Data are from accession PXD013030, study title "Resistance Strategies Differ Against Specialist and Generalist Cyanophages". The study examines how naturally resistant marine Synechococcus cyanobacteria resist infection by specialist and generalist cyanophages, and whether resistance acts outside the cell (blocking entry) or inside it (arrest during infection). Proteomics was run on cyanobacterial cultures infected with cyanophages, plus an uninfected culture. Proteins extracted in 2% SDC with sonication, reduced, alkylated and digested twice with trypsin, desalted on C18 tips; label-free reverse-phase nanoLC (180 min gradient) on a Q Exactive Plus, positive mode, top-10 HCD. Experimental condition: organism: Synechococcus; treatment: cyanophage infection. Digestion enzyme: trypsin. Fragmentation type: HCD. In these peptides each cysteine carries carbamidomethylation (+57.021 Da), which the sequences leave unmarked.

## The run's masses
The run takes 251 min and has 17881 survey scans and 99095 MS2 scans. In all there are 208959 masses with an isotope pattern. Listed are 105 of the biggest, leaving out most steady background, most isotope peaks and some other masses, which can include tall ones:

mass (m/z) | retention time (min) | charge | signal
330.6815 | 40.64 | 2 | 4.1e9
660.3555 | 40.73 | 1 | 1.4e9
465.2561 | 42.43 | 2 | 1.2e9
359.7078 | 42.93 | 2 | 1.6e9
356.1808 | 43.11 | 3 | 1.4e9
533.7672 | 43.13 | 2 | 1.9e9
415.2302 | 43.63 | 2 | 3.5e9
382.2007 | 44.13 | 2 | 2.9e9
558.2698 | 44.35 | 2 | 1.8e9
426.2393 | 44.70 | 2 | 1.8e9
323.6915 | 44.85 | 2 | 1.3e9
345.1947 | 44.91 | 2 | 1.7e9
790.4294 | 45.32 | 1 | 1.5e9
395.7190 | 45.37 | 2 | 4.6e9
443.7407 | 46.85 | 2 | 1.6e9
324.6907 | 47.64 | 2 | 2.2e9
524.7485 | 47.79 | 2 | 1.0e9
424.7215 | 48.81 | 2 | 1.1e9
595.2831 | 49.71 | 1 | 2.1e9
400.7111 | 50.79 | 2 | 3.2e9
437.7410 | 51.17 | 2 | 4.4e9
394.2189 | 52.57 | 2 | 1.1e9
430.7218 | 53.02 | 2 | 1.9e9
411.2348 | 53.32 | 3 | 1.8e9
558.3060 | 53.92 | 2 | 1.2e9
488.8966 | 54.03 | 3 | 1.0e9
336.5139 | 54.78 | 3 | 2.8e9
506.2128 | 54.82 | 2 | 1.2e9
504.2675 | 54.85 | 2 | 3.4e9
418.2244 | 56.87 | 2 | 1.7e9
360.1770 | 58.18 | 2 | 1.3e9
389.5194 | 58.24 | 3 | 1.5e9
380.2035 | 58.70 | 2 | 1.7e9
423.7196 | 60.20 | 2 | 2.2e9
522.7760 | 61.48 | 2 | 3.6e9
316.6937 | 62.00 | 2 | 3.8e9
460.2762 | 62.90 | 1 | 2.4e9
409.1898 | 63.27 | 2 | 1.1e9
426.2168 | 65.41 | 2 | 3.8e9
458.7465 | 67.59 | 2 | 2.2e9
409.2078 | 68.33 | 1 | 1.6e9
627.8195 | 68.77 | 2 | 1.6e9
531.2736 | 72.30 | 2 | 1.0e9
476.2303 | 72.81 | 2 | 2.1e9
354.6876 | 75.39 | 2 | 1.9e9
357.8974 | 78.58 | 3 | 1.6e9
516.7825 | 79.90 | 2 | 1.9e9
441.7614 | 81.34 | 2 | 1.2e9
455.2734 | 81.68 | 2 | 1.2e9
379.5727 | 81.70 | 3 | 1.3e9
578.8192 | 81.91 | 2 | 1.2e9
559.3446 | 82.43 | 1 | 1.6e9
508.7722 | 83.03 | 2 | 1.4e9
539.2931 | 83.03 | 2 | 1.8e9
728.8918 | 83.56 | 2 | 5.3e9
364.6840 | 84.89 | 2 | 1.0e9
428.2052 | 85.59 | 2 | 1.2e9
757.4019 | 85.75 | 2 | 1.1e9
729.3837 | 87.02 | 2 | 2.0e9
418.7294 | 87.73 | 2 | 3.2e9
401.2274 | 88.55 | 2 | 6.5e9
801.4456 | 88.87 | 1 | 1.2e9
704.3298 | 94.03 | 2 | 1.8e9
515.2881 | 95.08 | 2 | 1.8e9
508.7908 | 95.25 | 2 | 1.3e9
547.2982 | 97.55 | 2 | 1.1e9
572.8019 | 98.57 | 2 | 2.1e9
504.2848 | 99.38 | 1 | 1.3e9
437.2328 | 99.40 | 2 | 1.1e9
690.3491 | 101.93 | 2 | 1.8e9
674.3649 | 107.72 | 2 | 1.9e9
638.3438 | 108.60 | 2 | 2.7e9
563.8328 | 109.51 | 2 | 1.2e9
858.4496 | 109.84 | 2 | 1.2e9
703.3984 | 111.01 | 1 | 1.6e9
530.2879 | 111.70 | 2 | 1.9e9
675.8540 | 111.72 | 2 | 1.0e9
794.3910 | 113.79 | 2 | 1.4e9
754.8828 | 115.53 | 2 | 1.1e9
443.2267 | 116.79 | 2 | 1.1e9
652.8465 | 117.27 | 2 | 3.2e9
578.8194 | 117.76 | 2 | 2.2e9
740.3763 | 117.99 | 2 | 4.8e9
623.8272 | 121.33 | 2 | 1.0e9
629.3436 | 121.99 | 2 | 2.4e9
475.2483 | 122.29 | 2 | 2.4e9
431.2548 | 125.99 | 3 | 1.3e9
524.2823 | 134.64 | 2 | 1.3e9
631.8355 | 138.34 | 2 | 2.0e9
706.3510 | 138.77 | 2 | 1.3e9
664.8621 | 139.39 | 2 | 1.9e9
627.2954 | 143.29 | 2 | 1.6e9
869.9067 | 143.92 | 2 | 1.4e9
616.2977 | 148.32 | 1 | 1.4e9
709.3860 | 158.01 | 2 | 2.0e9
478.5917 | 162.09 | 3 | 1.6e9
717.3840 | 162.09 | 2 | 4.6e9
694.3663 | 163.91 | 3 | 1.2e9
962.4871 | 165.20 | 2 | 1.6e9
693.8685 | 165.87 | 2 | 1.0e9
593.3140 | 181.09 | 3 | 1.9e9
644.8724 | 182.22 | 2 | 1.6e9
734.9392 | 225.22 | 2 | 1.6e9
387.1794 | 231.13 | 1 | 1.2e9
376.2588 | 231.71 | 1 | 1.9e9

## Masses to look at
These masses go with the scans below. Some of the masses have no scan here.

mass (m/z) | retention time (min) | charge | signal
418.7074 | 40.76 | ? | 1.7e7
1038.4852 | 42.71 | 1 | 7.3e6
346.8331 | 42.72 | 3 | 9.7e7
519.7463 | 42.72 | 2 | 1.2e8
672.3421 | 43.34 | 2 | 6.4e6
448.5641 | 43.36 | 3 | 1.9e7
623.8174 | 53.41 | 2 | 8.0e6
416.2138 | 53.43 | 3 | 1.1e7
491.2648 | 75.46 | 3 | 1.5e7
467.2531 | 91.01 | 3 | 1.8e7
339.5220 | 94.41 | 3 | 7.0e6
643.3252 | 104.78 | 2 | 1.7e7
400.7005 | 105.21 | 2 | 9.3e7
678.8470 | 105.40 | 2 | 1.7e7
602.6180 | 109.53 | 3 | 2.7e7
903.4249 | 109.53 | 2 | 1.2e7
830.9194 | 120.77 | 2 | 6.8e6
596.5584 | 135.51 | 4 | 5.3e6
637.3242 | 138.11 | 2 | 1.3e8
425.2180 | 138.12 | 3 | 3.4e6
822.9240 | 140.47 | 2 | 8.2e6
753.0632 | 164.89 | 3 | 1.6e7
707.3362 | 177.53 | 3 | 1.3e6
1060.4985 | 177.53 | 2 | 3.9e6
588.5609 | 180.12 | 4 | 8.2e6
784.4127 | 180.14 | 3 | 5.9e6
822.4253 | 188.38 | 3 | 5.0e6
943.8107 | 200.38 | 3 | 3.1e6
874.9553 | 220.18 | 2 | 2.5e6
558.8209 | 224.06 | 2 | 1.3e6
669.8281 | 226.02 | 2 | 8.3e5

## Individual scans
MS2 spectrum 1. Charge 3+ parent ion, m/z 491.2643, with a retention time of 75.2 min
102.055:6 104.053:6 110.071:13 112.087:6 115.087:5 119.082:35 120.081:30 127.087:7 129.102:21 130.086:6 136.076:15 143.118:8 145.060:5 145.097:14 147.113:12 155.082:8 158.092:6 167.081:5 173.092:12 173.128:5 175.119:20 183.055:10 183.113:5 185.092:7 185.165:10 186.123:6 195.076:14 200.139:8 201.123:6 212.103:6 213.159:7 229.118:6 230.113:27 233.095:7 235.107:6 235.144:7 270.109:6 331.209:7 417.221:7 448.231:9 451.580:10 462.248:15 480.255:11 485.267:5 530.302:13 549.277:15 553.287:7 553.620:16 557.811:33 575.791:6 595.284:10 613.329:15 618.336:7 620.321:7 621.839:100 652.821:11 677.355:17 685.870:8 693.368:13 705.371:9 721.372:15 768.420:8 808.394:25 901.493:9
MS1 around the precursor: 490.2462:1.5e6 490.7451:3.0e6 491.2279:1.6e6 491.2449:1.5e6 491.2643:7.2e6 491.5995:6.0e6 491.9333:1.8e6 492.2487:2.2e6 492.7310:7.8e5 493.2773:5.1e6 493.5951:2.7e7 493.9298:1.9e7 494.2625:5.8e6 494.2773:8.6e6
Explained peaks:
- imm. M, 104.053
- imm. R-NH3, 112.087
- y1-NH3, 158.092
- y1, 175.119
- b2-H2O, 212.103
- b2, 230.113
- y3, 331.209
- y4, 462.248
- b5-H2O, 553.287
- y11++, 557.811
- y12-NH3++, 613.329
- y6, 618.336
- y12++, 621.839
- y13-NH3++, 677.355
- y13++, 685.870
- y7, 705.371
- y9, 901.493
Proposed peptide: TQQGRPVSGVMVGR - 99%

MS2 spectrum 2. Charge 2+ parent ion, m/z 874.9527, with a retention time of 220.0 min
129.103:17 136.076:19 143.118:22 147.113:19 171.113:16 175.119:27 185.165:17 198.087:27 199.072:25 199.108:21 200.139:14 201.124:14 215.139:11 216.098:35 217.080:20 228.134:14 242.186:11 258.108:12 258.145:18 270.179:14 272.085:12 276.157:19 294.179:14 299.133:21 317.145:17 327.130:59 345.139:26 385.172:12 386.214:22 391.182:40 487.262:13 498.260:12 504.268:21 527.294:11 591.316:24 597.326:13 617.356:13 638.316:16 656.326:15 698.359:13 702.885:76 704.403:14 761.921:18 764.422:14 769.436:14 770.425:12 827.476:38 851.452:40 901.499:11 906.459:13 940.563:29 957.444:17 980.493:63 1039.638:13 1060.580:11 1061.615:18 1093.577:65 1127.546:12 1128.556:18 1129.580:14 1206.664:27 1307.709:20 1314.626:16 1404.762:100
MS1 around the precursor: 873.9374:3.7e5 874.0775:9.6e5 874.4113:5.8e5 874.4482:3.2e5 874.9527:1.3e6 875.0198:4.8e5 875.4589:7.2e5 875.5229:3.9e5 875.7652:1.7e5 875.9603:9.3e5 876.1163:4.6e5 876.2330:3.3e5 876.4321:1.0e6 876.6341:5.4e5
Explained peaks:
- y1-H2O, 129.103
- y1, 147.113
- int. PT-CO, 171.113
- b3-H2O, 198.087
- int. SE-H2O, 199.072
- int. PT, 199.108
- int. TL, 215.139
- b3, 216.098
- int. SE, 217.080
- y2-H2O, 258.145
- y2, 276.157
- a4, 317.145
- b4-H2O, 327.130
- b4, 345.139
- y3, 391.182
- y4, 504.268
- y5, 617.356
- b7-H2O, 638.316
- b7, 656.326
- y12++, 702.885
- y6, 764.422
- y7, 851.452
- y8, 980.493
- y9, 1093.577
- y10, 1206.664
- y11, 1307.709
- y12, 1404.762
Proposed peptide: AGSEPTLLESFLIDEK - 99%

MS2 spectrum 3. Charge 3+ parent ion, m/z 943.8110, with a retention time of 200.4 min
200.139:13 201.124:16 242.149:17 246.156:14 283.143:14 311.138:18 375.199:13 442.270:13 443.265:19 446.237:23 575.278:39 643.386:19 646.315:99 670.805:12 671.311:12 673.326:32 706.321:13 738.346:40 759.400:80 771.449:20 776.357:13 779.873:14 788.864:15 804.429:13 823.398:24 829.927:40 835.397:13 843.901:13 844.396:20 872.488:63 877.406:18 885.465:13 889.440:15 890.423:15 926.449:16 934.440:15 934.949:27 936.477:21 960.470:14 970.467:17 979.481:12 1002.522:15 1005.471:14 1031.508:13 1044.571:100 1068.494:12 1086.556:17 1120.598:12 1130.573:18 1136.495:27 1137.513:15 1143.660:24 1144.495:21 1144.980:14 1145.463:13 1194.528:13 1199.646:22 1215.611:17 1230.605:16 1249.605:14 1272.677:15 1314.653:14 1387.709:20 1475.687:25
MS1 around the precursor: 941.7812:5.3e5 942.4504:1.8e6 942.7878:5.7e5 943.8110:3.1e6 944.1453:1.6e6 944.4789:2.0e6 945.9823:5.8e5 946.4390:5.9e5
Explained peaks:
- int. SI, 201.124
- int. IQ, 242.149
- y2, 246.156
- y3, 375.199
- b4, 443.265
- y4, 446.237
- y5, 575.278
- b6, 643.386
- y6, 646.315
- y7, 759.400
- b7, 771.449
- b16-NH3++, 835.397
- b16++, 843.901
- b16++ 13C, 844.396
- y8, 872.488
- b9, 885.465
- b18-H2O++, 934.949
- b19-H2O++, 970.467
- b19++, 979.481
- y10, 1044.571
- b11, 1086.556
- b12, 1199.646
- y12, 1272.677
- y13, 1387.709
Proposed peptide: KQSVSIQGGSNLNEDEVTALLAEAEAR - 99%

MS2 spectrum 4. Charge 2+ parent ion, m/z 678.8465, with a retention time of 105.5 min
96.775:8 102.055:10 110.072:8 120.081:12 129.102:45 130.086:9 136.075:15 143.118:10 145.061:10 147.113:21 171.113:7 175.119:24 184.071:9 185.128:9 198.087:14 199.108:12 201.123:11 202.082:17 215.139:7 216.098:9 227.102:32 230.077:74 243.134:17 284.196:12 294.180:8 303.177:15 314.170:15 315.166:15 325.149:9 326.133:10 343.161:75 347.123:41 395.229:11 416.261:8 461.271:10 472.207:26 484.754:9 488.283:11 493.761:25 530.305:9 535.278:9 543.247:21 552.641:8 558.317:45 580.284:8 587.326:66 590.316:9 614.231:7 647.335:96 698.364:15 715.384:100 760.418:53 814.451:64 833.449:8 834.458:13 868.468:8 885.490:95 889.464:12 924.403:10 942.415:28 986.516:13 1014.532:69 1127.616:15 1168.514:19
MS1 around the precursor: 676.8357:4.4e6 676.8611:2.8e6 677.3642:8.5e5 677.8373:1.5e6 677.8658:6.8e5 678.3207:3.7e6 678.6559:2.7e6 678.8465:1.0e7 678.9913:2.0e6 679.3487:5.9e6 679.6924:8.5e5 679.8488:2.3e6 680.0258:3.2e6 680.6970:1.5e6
Explained peaks:
- imm. E, 102.055
- int. AV-CO, 143.118
- int. AV, 171.113
- y1, 175.119
- a2, 202.082
- int. LE-CO, 215.139
- b2, 230.077
- int. LE, 243.134
- y2, 303.177
- int. LEA, 314.170
- a3, 315.166
- b3-H2O, 325.149
- b3-NH3, 326.133
- b3, 343.161
- y3, 416.261
- b4, 472.207
- y4, 530.305
- y5, 587.326
- y6-NH3, 698.364
- y6, 715.384
- y7, 814.451
- y8-NH3, 868.468
- y8, 885.490
- b9-NH3, 924.403
- y9, 1014.532
- y10, 1127.616
Proposed peptide: NDLEAVQGNIQR - 99%

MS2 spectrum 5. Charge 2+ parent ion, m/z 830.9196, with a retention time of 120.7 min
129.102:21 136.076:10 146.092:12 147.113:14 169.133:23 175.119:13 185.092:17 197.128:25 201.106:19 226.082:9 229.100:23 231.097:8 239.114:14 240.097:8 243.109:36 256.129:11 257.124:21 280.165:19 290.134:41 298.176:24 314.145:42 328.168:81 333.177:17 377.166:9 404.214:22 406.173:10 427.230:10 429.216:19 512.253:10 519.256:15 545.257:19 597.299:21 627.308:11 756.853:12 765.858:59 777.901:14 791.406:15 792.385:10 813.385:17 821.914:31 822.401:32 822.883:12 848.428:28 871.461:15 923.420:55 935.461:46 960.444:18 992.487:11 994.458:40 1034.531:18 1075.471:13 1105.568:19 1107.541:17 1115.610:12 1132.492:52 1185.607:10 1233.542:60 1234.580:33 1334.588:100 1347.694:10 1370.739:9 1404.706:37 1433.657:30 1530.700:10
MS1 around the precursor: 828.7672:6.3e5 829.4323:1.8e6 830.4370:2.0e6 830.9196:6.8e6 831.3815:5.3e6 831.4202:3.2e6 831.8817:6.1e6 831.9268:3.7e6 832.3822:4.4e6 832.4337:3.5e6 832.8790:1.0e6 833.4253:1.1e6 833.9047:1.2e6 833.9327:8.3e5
Explained peaks:
- y1, 175.119
- b2-NH3, 226.082
- b2, 243.109
- b3, 314.145
- b4, 427.230
- b6, 627.308
- y7, 791.406
- parent-H2O++, 821.914
- parent-NH3++, 822.401
- y8, 848.428
- y9-CH4SO, 871.461
- y9, 935.461
- y10, 1034.531
- y11, 1105.568
- y13, 1347.694
Proposed peptide: NQALEAVSGPSM(ox)TLAR - 99%

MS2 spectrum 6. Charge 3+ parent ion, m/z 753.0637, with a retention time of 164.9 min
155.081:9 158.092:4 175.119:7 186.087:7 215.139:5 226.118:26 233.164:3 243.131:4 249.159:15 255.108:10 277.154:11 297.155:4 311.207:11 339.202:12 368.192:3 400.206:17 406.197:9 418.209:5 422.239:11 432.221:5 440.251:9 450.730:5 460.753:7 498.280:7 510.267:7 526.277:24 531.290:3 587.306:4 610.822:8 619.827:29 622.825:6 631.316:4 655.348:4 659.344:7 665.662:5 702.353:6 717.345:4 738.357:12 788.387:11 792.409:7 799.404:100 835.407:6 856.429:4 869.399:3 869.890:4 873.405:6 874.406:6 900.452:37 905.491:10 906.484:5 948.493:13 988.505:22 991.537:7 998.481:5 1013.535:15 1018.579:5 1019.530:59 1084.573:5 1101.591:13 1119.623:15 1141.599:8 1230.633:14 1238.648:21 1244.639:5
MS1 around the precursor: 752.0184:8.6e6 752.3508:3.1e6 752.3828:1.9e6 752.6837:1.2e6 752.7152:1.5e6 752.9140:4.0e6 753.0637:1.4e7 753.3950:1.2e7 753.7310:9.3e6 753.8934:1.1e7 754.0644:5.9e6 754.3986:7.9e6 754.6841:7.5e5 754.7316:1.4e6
Explained peaks:
- int. PG, 155.081
- y1-NH3, 158.092
- y1, 175.119
- int. LT, 215.139
- int. APG, 226.118
- int. PAQ, 297.155
- int. LAPG, 339.202
- y7++, 400.206
- b8++, 418.209
- int. PGALT, 440.251
- y8++, 450.730
- a5, 498.280
- b10++, 510.267
- b5, 526.277
- b12++, 587.306
- y12-H2O++, 610.822
- y12++, 619.827
- b13++, 622.825
- y5, 631.316
- y13++, 655.348
- y6, 702.353
- b7, 738.357
- y7, 799.404
- b8, 835.407
- y8, 900.452
- b9, 948.493
- a10, 991.537
- y9, 1013.535
- b10, 1019.530
- y10, 1084.573
- y11, 1141.599
- y12, 1238.648
- b13, 1244.639
Proposed peptide: FGAHLPDPLAPGALTPAQQAER - 99%
Looks chimeric with: YLELSLEQVEQR (2+), giving b2 277.154, b3 406.197, y3 432.221, y4 531.290, y5 659.344, y6 788.387, y8 988.505, y9 1101.591, y10 1230.633

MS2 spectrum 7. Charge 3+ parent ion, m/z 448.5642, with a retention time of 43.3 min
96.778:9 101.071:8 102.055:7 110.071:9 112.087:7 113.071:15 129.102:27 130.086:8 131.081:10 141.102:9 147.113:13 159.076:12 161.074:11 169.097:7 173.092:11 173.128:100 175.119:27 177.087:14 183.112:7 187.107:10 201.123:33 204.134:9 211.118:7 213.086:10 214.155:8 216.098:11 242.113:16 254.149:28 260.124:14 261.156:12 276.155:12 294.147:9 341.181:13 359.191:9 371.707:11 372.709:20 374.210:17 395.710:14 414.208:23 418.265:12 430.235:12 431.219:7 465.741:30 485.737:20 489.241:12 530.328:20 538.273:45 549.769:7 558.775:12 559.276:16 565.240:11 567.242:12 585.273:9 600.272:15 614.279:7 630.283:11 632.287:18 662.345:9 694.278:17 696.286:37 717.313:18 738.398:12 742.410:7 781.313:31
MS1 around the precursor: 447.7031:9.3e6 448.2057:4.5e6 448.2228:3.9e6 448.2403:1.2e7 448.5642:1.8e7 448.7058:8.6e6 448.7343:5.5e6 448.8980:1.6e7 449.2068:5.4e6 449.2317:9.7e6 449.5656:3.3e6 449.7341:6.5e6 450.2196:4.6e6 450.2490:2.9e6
Explained peaks:
- imm. Q, 101.071
- imm. R-NH3, 112.087
- y1, 175.119
- b2-NH3, 211.118
- y6++, 372.709
- y3, 374.210
- b4, 414.208
- y8++, 465.741
- b9++, 485.737
- y4, 489.241
- b10++, 549.769
- y10++, 558.775
- y10++ 13C, 559.276
- b6, 600.272
Proposed peptide: ARADADRVDQAR - 99%

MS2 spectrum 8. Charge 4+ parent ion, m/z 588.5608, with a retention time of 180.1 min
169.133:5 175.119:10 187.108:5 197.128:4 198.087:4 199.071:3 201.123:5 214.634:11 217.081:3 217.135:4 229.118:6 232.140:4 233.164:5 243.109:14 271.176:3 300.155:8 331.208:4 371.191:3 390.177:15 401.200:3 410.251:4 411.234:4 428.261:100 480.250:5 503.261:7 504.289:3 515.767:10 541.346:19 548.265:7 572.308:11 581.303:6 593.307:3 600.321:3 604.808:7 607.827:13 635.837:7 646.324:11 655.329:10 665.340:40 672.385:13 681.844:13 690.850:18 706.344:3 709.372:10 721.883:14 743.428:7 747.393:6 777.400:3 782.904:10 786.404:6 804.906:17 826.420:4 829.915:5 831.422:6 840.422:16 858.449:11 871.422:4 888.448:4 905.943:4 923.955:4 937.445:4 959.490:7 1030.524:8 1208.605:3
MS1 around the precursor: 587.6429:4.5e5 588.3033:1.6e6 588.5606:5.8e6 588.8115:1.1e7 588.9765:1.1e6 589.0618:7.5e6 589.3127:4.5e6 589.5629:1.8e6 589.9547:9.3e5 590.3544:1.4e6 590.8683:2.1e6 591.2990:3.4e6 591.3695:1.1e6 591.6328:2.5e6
Explained peaks:
- int. PV-CO, 169.133
- y1, 175.119
- int. SV, 187.108
- int. PV, 197.128
- int. ID-CO, 201.123
- y4++, 214.634
- int. ID, 229.118
- y2, 232.140
- y5++, 271.176
- int. AID, 300.155
- y3, 331.208
- int. AIDA, 371.191
- int. TAID, 401.200
- y4-H2O, 410.251
- y4-NH3, 411.234
- y4, 428.261
- y5, 541.346
- b10++, 548.265
- y11++, 572.308
- b5, 581.303
- b11++, 604.808
- b12-H2O++, 646.324
- b12++, 655.329
- y6, 672.385
- b13-H2O++, 681.844
- b13++, 690.850
- y7, 743.428
- b14++, 747.393
- b15++, 804.906
- b16-H2O++, 831.422
- b16++, 840.422
- y8, 858.449
- b17++, 905.943
- b11, 1208.605
Proposed peptide: KSVHEPMQTGITAIDAMIPVGR - 99%

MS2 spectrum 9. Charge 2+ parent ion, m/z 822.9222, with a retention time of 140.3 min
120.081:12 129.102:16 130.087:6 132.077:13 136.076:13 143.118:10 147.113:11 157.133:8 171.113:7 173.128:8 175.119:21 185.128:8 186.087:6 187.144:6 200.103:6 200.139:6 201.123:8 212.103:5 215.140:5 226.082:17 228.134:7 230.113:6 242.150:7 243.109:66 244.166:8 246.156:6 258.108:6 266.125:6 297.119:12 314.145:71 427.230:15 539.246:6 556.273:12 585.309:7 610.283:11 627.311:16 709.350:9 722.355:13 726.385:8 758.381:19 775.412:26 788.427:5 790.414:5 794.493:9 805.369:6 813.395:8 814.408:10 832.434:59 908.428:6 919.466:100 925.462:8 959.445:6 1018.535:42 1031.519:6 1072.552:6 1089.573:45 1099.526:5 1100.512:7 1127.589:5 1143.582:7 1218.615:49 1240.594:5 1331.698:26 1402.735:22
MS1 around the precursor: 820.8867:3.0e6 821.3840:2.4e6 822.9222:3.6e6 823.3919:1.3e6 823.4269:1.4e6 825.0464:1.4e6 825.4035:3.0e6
Relative to scan 5, this peptide measures about 15.99 Da lighter. The peaks in common include that scan's b2, b3, b4, b6 and y1. Moved by the same mass: that scan's y7 to 775.412, y8 to 832.434, y9 to 919.466, y10 to 1018.535, y11 to 1089.573.
Explained peaks:
- int. AV-CO, 143.118
- int. AL-CO, 157.133
- int. AV, 171.113
- y1, 175.119
- int. AL, 185.128
- int. TL-CO, 187.144
- int. QA, 200.103
- int. TL, 215.140
- b2-NH3, 226.082
- b2, 243.109
- y2, 246.156
- b3-NH3, 297.119
- b3, 314.145
- b4, 427.230
- b5-NH3, 539.246
- b5, 556.273
- b6-NH3, 610.283
- b6, 627.311
- b7-NH3, 709.350
- b7, 726.385
- y7-NH3, 758.381
- y7, 775.412
- parent-NH3++, 814.408
- y8, 832.434
- y9, 919.466
- y10, 1018.535
- y11-NH3, 1072.552
- y11, 1089.573
- y12, 1218.615
- y13, 1331.698
- y14, 1402.735
Proposed peptide: NQALEAVSGPSMTLAR - 99%

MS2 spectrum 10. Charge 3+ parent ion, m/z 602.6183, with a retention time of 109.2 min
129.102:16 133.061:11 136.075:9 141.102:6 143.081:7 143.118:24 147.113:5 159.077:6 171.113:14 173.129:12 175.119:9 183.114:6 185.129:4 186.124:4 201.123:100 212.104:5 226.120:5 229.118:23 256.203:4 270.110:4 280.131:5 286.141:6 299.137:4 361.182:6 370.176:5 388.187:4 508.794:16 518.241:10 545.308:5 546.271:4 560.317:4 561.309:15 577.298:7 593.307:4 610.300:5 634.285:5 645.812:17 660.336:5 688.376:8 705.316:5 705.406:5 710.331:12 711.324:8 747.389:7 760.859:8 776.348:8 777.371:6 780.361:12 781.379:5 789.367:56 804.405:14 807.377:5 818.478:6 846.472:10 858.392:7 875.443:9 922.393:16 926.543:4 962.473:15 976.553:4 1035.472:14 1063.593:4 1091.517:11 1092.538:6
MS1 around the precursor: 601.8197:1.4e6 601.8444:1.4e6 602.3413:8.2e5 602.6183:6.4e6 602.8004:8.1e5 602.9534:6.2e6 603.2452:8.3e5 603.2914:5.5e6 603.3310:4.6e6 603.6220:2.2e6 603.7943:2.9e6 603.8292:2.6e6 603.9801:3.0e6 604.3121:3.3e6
Explained peaks:
- y1-H2O, 129.102
- int. LG-CO, 143.118
- y1, 147.113
- int. GT, 159.077
- int. LG, 171.113
- a2, 201.123
- b2, 229.118
- b3, 286.141
- y10++, 546.271
- y5, 561.309
- y11++, 610.300
- y12++, 645.812
- y13++, 710.331
- y6, 747.389
- y14++, 760.859
- y15-H2O++, 780.361
- y15++, 789.367
- y7, 804.405
- y8, 875.443
- y9, 962.473
- y10, 1091.517
Proposed peptide: DLGTEAQESAGWGSNRK - 99%

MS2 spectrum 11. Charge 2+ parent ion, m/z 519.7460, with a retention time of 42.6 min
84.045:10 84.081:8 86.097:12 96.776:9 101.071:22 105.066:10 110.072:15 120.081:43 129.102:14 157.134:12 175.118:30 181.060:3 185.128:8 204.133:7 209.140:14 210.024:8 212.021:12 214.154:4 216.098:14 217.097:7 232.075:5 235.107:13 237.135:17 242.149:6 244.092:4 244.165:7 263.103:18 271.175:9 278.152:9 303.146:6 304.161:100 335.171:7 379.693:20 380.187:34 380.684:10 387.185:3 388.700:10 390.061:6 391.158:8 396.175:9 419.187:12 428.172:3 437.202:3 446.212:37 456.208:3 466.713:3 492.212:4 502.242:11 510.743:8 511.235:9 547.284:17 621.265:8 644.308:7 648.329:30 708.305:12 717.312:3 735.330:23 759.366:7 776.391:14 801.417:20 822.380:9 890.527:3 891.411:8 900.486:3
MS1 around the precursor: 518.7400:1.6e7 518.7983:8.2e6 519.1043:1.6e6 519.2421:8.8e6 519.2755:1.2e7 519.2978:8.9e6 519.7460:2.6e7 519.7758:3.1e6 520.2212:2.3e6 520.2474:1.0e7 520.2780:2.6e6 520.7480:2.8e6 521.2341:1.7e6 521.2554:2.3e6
Explained peaks:
- imm. E-H2O, 84.045
- imm. K-NH3, 84.081
- imm. Q, 101.071
- imm. F, 120.081
- y1, 175.118
- int. DQ-CO, 216.098
- a2, 235.107
- int. DQ, 244.092
- b2, 263.103
- y2, 304.161
- y6-H2O++, 379.693
- y6-NH3++, 380.187
- y6++, 388.700
- b3, 391.158
- y3, 419.187
- y7-H2O++, 437.202
- y7++, 446.212
- b4, 492.212
- parent-H2O++, 510.743
- parent-NH3++, 511.235
- y4, 547.284
- y5, 648.329
- b6-H2O, 717.312
- b6, 735.330
- y6-NH3, 759.366
- y6, 776.391
- y7, 891.411
Proposed peptide: FDQTKDER - 99%

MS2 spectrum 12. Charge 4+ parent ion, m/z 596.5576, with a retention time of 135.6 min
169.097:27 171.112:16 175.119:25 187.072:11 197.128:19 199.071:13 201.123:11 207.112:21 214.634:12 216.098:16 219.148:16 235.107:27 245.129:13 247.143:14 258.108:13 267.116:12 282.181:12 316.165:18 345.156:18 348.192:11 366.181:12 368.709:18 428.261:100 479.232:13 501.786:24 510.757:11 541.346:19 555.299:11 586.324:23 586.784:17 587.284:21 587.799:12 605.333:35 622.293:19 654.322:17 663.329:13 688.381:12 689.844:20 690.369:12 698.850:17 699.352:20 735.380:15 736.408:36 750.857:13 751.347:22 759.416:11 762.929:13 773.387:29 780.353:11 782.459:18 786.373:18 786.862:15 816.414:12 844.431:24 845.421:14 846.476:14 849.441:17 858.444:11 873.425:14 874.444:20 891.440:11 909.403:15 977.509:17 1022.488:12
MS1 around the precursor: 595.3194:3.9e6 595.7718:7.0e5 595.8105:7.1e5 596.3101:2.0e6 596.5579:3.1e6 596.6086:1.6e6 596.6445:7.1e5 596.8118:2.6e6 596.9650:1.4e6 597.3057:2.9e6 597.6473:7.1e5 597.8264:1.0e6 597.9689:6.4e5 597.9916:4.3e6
Compared with scan 8, the neutral mass is about 31.99 Da heavier. Shared peaks include that scan's y1, y4, y4++ and y5.
Explained peaks:
- y1, 175.119
- y4++, 214.634
- y4, 428.261
- y5, 541.346
- b12-H2O++, 654.322
- b12++, 663.329
- y6, 688.381
- b13-H2O++, 689.844
- b13++, 698.850
- b13++ 13C, 699.352
- y7, 759.416
- y16-H2O++, 844.431
- y8, 874.444
Proposed peptide: KSVHEPM(ox)QTGITAIDAM(ox)IPVGR - 90%

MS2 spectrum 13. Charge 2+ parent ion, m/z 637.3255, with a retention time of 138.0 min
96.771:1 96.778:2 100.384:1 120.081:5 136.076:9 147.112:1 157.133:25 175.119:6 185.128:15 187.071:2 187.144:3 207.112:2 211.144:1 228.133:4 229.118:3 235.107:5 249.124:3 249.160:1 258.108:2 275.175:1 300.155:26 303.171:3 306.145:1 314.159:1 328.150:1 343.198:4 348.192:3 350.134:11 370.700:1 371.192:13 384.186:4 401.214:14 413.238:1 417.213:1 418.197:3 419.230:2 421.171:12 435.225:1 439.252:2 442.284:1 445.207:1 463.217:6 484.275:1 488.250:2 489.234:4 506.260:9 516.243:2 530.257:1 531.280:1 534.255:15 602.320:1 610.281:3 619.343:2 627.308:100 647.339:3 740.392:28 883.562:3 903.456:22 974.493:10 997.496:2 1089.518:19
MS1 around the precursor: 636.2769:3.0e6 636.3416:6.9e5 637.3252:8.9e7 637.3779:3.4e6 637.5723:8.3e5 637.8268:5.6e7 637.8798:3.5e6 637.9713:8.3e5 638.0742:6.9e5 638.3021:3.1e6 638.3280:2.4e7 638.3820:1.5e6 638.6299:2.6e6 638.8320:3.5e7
Explained peaks:
- imm. Y, 136.076
- a2, 157.133
- y1, 175.119
- b2, 185.128
- int. DA, 187.071
- int. AY-CO, 207.112
- int. IP, 211.144
- int. LD, 229.118
- int. AY, 235.107
- b3, 300.155
- y5++, 314.159
- a4, 343.198
- int. AYI, 348.192
- int. DAY, 350.134
- y6++, 370.700
- b4, 371.192
- y3-NH3, 384.186
- y3, 401.214
- int. LDAY, 463.217
- a5, 506.260
- b5-H2O, 516.243
- y4, 530.257
- b5, 534.255
- y5-NH3, 610.281
- a6, 619.343
- y5, 627.308
- b6, 647.339
- y6, 740.392
- y7, 903.456
- y8, 974.493
- y9, 1089.518
Proposed peptide: ALDAYIPEPER - 99%

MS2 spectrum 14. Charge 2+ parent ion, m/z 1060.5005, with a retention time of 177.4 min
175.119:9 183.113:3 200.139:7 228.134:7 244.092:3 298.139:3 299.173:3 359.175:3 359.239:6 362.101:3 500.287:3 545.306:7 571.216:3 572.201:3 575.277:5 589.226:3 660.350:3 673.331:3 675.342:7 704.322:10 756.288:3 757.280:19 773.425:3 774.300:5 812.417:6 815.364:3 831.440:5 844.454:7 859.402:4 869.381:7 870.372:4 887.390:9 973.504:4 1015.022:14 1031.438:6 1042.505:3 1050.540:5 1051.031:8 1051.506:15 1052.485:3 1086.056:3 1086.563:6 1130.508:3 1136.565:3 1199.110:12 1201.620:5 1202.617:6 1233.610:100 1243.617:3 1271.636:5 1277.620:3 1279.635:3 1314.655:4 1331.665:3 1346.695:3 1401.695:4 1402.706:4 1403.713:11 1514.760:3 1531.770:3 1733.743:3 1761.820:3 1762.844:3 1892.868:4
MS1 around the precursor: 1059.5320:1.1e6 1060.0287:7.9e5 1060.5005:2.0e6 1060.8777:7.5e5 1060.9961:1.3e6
Explained peaks:
- y1, 175.119
- a2, 200.139
- b2, 228.134
- int. DQ, 244.092
- int. QGI, 299.173
- b3, 359.175
- y3, 359.239
- int. MDD, 362.101
- y5, 545.306
- b5-H2O, 571.216
- b5-NH3, 572.201
- b5, 589.226
- b7-H2O, 756.288
- b7-NH3, 757.280
- y7, 773.425
- b7, 774.300
- y8, 844.454
- a8, 859.402
- b8-H2O, 869.381
- b8-NH3, 870.372
- b8, 887.390
- y9, 973.504
- parent-H2O++, 1051.506
- y10, 1136.565
- y11, 1233.610
- y12, 1346.695
- y13, 1403.713
- y14-NH3, 1514.760
- y14, 1531.770
- y16, 1761.820
- y17, 1892.868
Proposed peptide: QVMDDQGIPYEALDADAIR - 99%

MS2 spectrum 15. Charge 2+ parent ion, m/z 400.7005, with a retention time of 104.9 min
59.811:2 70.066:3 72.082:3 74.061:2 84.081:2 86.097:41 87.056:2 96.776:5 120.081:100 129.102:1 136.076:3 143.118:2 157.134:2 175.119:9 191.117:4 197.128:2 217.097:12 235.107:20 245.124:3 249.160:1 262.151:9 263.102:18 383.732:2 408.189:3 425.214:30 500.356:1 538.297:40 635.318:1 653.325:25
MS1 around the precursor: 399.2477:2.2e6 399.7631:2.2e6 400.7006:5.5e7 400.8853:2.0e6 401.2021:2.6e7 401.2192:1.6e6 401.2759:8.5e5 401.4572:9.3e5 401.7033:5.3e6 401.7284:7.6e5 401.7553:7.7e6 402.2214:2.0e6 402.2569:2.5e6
Explained peaks: none made
Proposed peptide: no reliable match

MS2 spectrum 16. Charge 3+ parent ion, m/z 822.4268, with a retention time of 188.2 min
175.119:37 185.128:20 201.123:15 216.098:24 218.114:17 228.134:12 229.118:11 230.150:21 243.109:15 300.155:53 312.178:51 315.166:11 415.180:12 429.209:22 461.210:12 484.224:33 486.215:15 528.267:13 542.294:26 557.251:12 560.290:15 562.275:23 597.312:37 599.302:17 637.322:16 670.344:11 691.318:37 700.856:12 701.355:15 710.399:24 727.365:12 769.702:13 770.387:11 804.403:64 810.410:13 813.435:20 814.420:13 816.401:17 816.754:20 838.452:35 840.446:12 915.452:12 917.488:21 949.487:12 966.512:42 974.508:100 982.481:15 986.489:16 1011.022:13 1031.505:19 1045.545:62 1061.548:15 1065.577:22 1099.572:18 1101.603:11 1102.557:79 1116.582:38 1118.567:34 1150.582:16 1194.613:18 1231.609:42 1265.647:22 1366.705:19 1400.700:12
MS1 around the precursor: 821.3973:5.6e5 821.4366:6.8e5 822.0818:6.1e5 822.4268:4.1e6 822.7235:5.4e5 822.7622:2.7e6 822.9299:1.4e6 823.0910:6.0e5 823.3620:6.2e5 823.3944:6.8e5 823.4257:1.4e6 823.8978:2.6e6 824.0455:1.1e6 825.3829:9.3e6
Explained peaks:
- y1, 175.119
- b2, 230.150
- int. AEV, 300.155
- y2, 312.178
- y4, 484.224
- y5, 597.312
- b14++, 700.856
- b7, 701.355
- y6, 710.399
- b16++, 814.420
- parent-NH3+++, 816.754
- y7, 838.452
- b9, 915.452
- y8-NH3, 949.487
- y8, 966.512
- b10, 986.489
- y19++, 1011.022
- y20++, 1061.548
- y9, 1065.577
- b11, 1099.572
- y21++, 1118.567
- y10, 1194.613
- y11, 1265.647
- y12, 1366.705
- b14, 1400.700
Proposed peptide: TKNTAGQDVALTAEVQQLLGDHR - 99%

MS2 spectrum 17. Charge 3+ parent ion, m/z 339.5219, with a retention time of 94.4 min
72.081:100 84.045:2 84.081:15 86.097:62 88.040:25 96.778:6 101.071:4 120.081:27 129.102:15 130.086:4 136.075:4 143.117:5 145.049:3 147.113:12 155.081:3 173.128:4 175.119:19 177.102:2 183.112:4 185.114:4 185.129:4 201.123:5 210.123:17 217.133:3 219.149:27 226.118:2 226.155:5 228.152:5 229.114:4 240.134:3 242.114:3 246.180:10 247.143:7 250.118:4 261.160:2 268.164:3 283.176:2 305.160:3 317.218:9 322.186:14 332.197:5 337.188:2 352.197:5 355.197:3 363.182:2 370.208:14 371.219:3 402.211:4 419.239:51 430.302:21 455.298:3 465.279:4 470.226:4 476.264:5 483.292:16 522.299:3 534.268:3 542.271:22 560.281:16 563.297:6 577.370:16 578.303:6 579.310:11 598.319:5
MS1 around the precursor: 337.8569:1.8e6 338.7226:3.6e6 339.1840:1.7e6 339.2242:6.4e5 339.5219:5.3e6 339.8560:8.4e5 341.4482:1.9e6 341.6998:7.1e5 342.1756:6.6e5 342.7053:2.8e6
Explained peaks:
- imm. K-NH3, 84.081
- imm. L/I, 86.097
- imm. D, 88.040
- imm. F, 120.081
- y1, 175.119
- y3++, 210.123
- b2, 226.155
- int. PGS, 242.114
- b3, 283.176
- y2-NH3, 305.160
- y2, 322.186
- b4-H2O, 352.197
- int. PGSI, 355.197
- b4, 370.208
- y3-NH3, 402.211
- y3, 419.239
- a5, 455.298
- b5-H2O, 465.279
- int. PGSID, 470.226
- b5, 483.292
- y4, 534.268
- b6, 598.319
Proposed peptide: KPGSIDPFR - 99%

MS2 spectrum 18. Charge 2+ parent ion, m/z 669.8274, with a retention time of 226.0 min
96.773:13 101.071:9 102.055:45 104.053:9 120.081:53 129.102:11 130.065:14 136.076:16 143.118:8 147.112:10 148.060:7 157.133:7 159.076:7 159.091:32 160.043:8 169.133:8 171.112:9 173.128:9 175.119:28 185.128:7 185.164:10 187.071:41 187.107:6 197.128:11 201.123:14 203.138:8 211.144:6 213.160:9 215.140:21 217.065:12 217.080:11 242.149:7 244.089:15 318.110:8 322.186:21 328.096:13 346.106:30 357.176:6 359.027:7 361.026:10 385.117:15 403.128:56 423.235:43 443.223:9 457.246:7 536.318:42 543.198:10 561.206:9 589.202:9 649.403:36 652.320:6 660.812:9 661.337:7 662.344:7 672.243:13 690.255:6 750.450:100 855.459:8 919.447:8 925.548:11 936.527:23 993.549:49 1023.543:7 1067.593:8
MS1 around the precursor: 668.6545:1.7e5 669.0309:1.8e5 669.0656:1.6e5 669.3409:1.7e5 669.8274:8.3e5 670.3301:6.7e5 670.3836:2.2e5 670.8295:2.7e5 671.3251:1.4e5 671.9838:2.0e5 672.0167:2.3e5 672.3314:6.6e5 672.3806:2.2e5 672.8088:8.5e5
Explained peaks:
- imm. E, 102.055
- imm. M, 104.053
- imm. F, 120.081
- int. GE-CO, 159.076
- imm. W, 159.091
- b1, 160.043
- y1, 175.119
- int. GE, 187.071
- int. TL-H2O, 197.128
- int. TL, 215.140
- b2, 217.065
- a3, 318.110
- y2, 322.186
- b3-H2O, 328.096
- b3, 346.106
- b4-H2O, 385.117
- b4, 403.128
- y3, 423.235
- y4, 536.318
- b5, 589.202
- y5, 649.403
- b6-H2O, 672.243
- b6, 690.255
- y6, 750.450
- y7, 936.527
- y8, 993.549
Proposed peptide: (fo)-MGEGWTLLTFR - 85%

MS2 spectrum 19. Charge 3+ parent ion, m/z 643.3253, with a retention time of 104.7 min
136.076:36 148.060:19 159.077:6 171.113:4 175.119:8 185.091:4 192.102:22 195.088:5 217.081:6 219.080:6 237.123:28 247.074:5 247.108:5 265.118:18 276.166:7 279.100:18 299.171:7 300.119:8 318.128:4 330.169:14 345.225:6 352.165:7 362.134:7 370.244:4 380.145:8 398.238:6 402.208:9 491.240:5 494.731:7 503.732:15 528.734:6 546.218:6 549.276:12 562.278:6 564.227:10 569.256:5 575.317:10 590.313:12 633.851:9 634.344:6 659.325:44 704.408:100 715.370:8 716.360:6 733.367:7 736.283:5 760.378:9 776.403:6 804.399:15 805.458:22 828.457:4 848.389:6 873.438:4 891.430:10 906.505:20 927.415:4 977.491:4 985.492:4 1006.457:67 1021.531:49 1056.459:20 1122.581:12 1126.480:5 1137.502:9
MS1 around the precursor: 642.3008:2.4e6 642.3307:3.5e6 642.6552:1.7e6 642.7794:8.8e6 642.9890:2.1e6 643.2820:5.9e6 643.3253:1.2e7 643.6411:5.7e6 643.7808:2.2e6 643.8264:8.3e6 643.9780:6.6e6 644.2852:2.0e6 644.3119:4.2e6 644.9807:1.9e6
Explained peaks: none made
Proposed peptide: no reliable match

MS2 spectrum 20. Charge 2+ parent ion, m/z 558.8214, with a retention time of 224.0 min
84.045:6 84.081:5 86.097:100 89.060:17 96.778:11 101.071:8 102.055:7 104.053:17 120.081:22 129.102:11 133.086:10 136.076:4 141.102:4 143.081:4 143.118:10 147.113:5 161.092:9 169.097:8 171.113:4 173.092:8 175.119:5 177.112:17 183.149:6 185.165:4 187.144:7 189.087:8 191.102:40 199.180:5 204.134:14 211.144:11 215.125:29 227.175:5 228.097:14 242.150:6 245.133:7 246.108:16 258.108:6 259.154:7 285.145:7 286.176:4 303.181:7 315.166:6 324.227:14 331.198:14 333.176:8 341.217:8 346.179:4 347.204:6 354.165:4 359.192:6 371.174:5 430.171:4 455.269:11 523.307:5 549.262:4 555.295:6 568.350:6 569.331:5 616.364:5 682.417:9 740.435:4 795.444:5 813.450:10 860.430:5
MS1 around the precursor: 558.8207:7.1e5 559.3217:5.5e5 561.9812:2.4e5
Explained peaks:
- imm. L/I, 86.097
- imm. M, 104.053
- a2, 161.092
- y2-H2O, 173.092
- b2, 189.087
- y2, 191.102
- b3-H2O, 228.097
- b3, 246.108
- y3-H2O, 286.176
- int. IPI, 324.227
- a4, 331.198
- int. MLT, 346.179
- b4, 359.192
- int. PILM, 455.269
- int. PILML, 568.350
- b6, 569.331
- b7, 682.417
- y7-H2O, 740.435
- b8-H2O, 795.444
- b8, 813.450
Proposed peptide: TSGIPILMLTA - 99%

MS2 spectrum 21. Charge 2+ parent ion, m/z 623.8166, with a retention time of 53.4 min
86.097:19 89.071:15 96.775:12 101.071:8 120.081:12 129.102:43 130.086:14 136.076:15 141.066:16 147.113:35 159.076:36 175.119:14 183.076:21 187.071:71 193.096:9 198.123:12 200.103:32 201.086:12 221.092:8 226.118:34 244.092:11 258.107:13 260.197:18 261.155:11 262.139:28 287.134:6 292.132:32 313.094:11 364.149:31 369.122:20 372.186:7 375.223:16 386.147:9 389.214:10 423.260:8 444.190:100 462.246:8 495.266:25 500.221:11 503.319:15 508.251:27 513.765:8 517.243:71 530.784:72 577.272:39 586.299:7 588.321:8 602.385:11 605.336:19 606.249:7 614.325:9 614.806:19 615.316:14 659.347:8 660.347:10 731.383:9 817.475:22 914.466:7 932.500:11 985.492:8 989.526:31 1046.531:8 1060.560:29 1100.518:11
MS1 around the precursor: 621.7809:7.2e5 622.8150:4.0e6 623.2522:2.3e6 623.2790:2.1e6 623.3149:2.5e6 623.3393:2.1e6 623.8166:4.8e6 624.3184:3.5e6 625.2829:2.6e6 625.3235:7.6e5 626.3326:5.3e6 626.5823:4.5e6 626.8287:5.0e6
Explained peaks:
- imm. L/I, 86.097
- imm. Q, 101.071
- y1-H2O, 129.102
- y1-NH3, 130.086
- y1, 147.113
- a2, 159.076
- b2, 187.071
- int. AGD, 244.092
- b3, 258.107
- y2, 262.139
- y3, 375.223
- y9++, 495.266
- y4, 503.319
- y10++, 530.784
- y11-H2O++, 586.299
- y5, 602.385
- parent-H2O++, 614.806
- y7, 817.475
- y8, 932.500
- b10, 985.492
- y9, 989.526
- y10, 1060.560
- b11, 1100.518
Proposed peptide: GEAGDSQVKIDK - 99%

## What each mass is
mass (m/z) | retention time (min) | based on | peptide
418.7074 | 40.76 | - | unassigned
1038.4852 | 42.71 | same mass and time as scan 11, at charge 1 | FDQTKDER
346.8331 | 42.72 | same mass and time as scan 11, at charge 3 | FDQTKDER
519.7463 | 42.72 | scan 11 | FDQTKDER
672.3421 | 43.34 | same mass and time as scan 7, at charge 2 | ARADADRVDQAR
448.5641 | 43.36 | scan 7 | ARADADRVDQAR
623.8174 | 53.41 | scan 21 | GEAGDSQVKIDK
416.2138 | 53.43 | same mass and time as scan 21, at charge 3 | GEAGDSQVKIDK
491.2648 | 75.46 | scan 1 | TQQGRPVSGVMVGR
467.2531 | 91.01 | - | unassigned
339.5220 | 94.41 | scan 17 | KPGSIDPFR
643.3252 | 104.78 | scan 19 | unassigned
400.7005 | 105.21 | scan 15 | unassigned
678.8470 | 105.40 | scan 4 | NDLEAVQGNIQR
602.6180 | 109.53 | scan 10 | DLGTEAQESAGWGSNRK
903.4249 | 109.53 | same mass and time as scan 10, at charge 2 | DLGTEAQESAGWGSNRK
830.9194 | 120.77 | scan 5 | NQALEAVSGPSM(ox)TLAR
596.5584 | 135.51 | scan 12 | KSVHEPM(ox)QTGITAIDAM(ox)IPVGR
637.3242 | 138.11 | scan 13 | ALDAYIPEPER
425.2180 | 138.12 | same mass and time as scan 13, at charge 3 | ALDAYIPEPER
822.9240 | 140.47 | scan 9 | NQALEAVSGPSMTLAR
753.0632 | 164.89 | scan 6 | FGAHLPDPLAPGALTPAQQAER
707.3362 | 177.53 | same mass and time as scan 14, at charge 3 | QVMDDQGIPYEALDADAIR
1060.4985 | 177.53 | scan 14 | QVMDDQGIPYEALDADAIR
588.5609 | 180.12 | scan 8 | KSVHEPMQTGITAIDAMIPVGR
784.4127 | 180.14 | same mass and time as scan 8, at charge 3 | KSVHEPMQTGITAIDAMIPVGR
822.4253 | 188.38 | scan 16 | TKNTAGQDVALTAEVQQLLGDHR
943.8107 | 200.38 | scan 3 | KQSVSIQGGSNLNEDEVTALLAEAEAR
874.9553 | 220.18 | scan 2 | AGSEPTLLESFLIDEK
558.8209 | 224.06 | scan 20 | TSGIPILMLTA
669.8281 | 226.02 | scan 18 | (fo)-MGEGWTLLTFR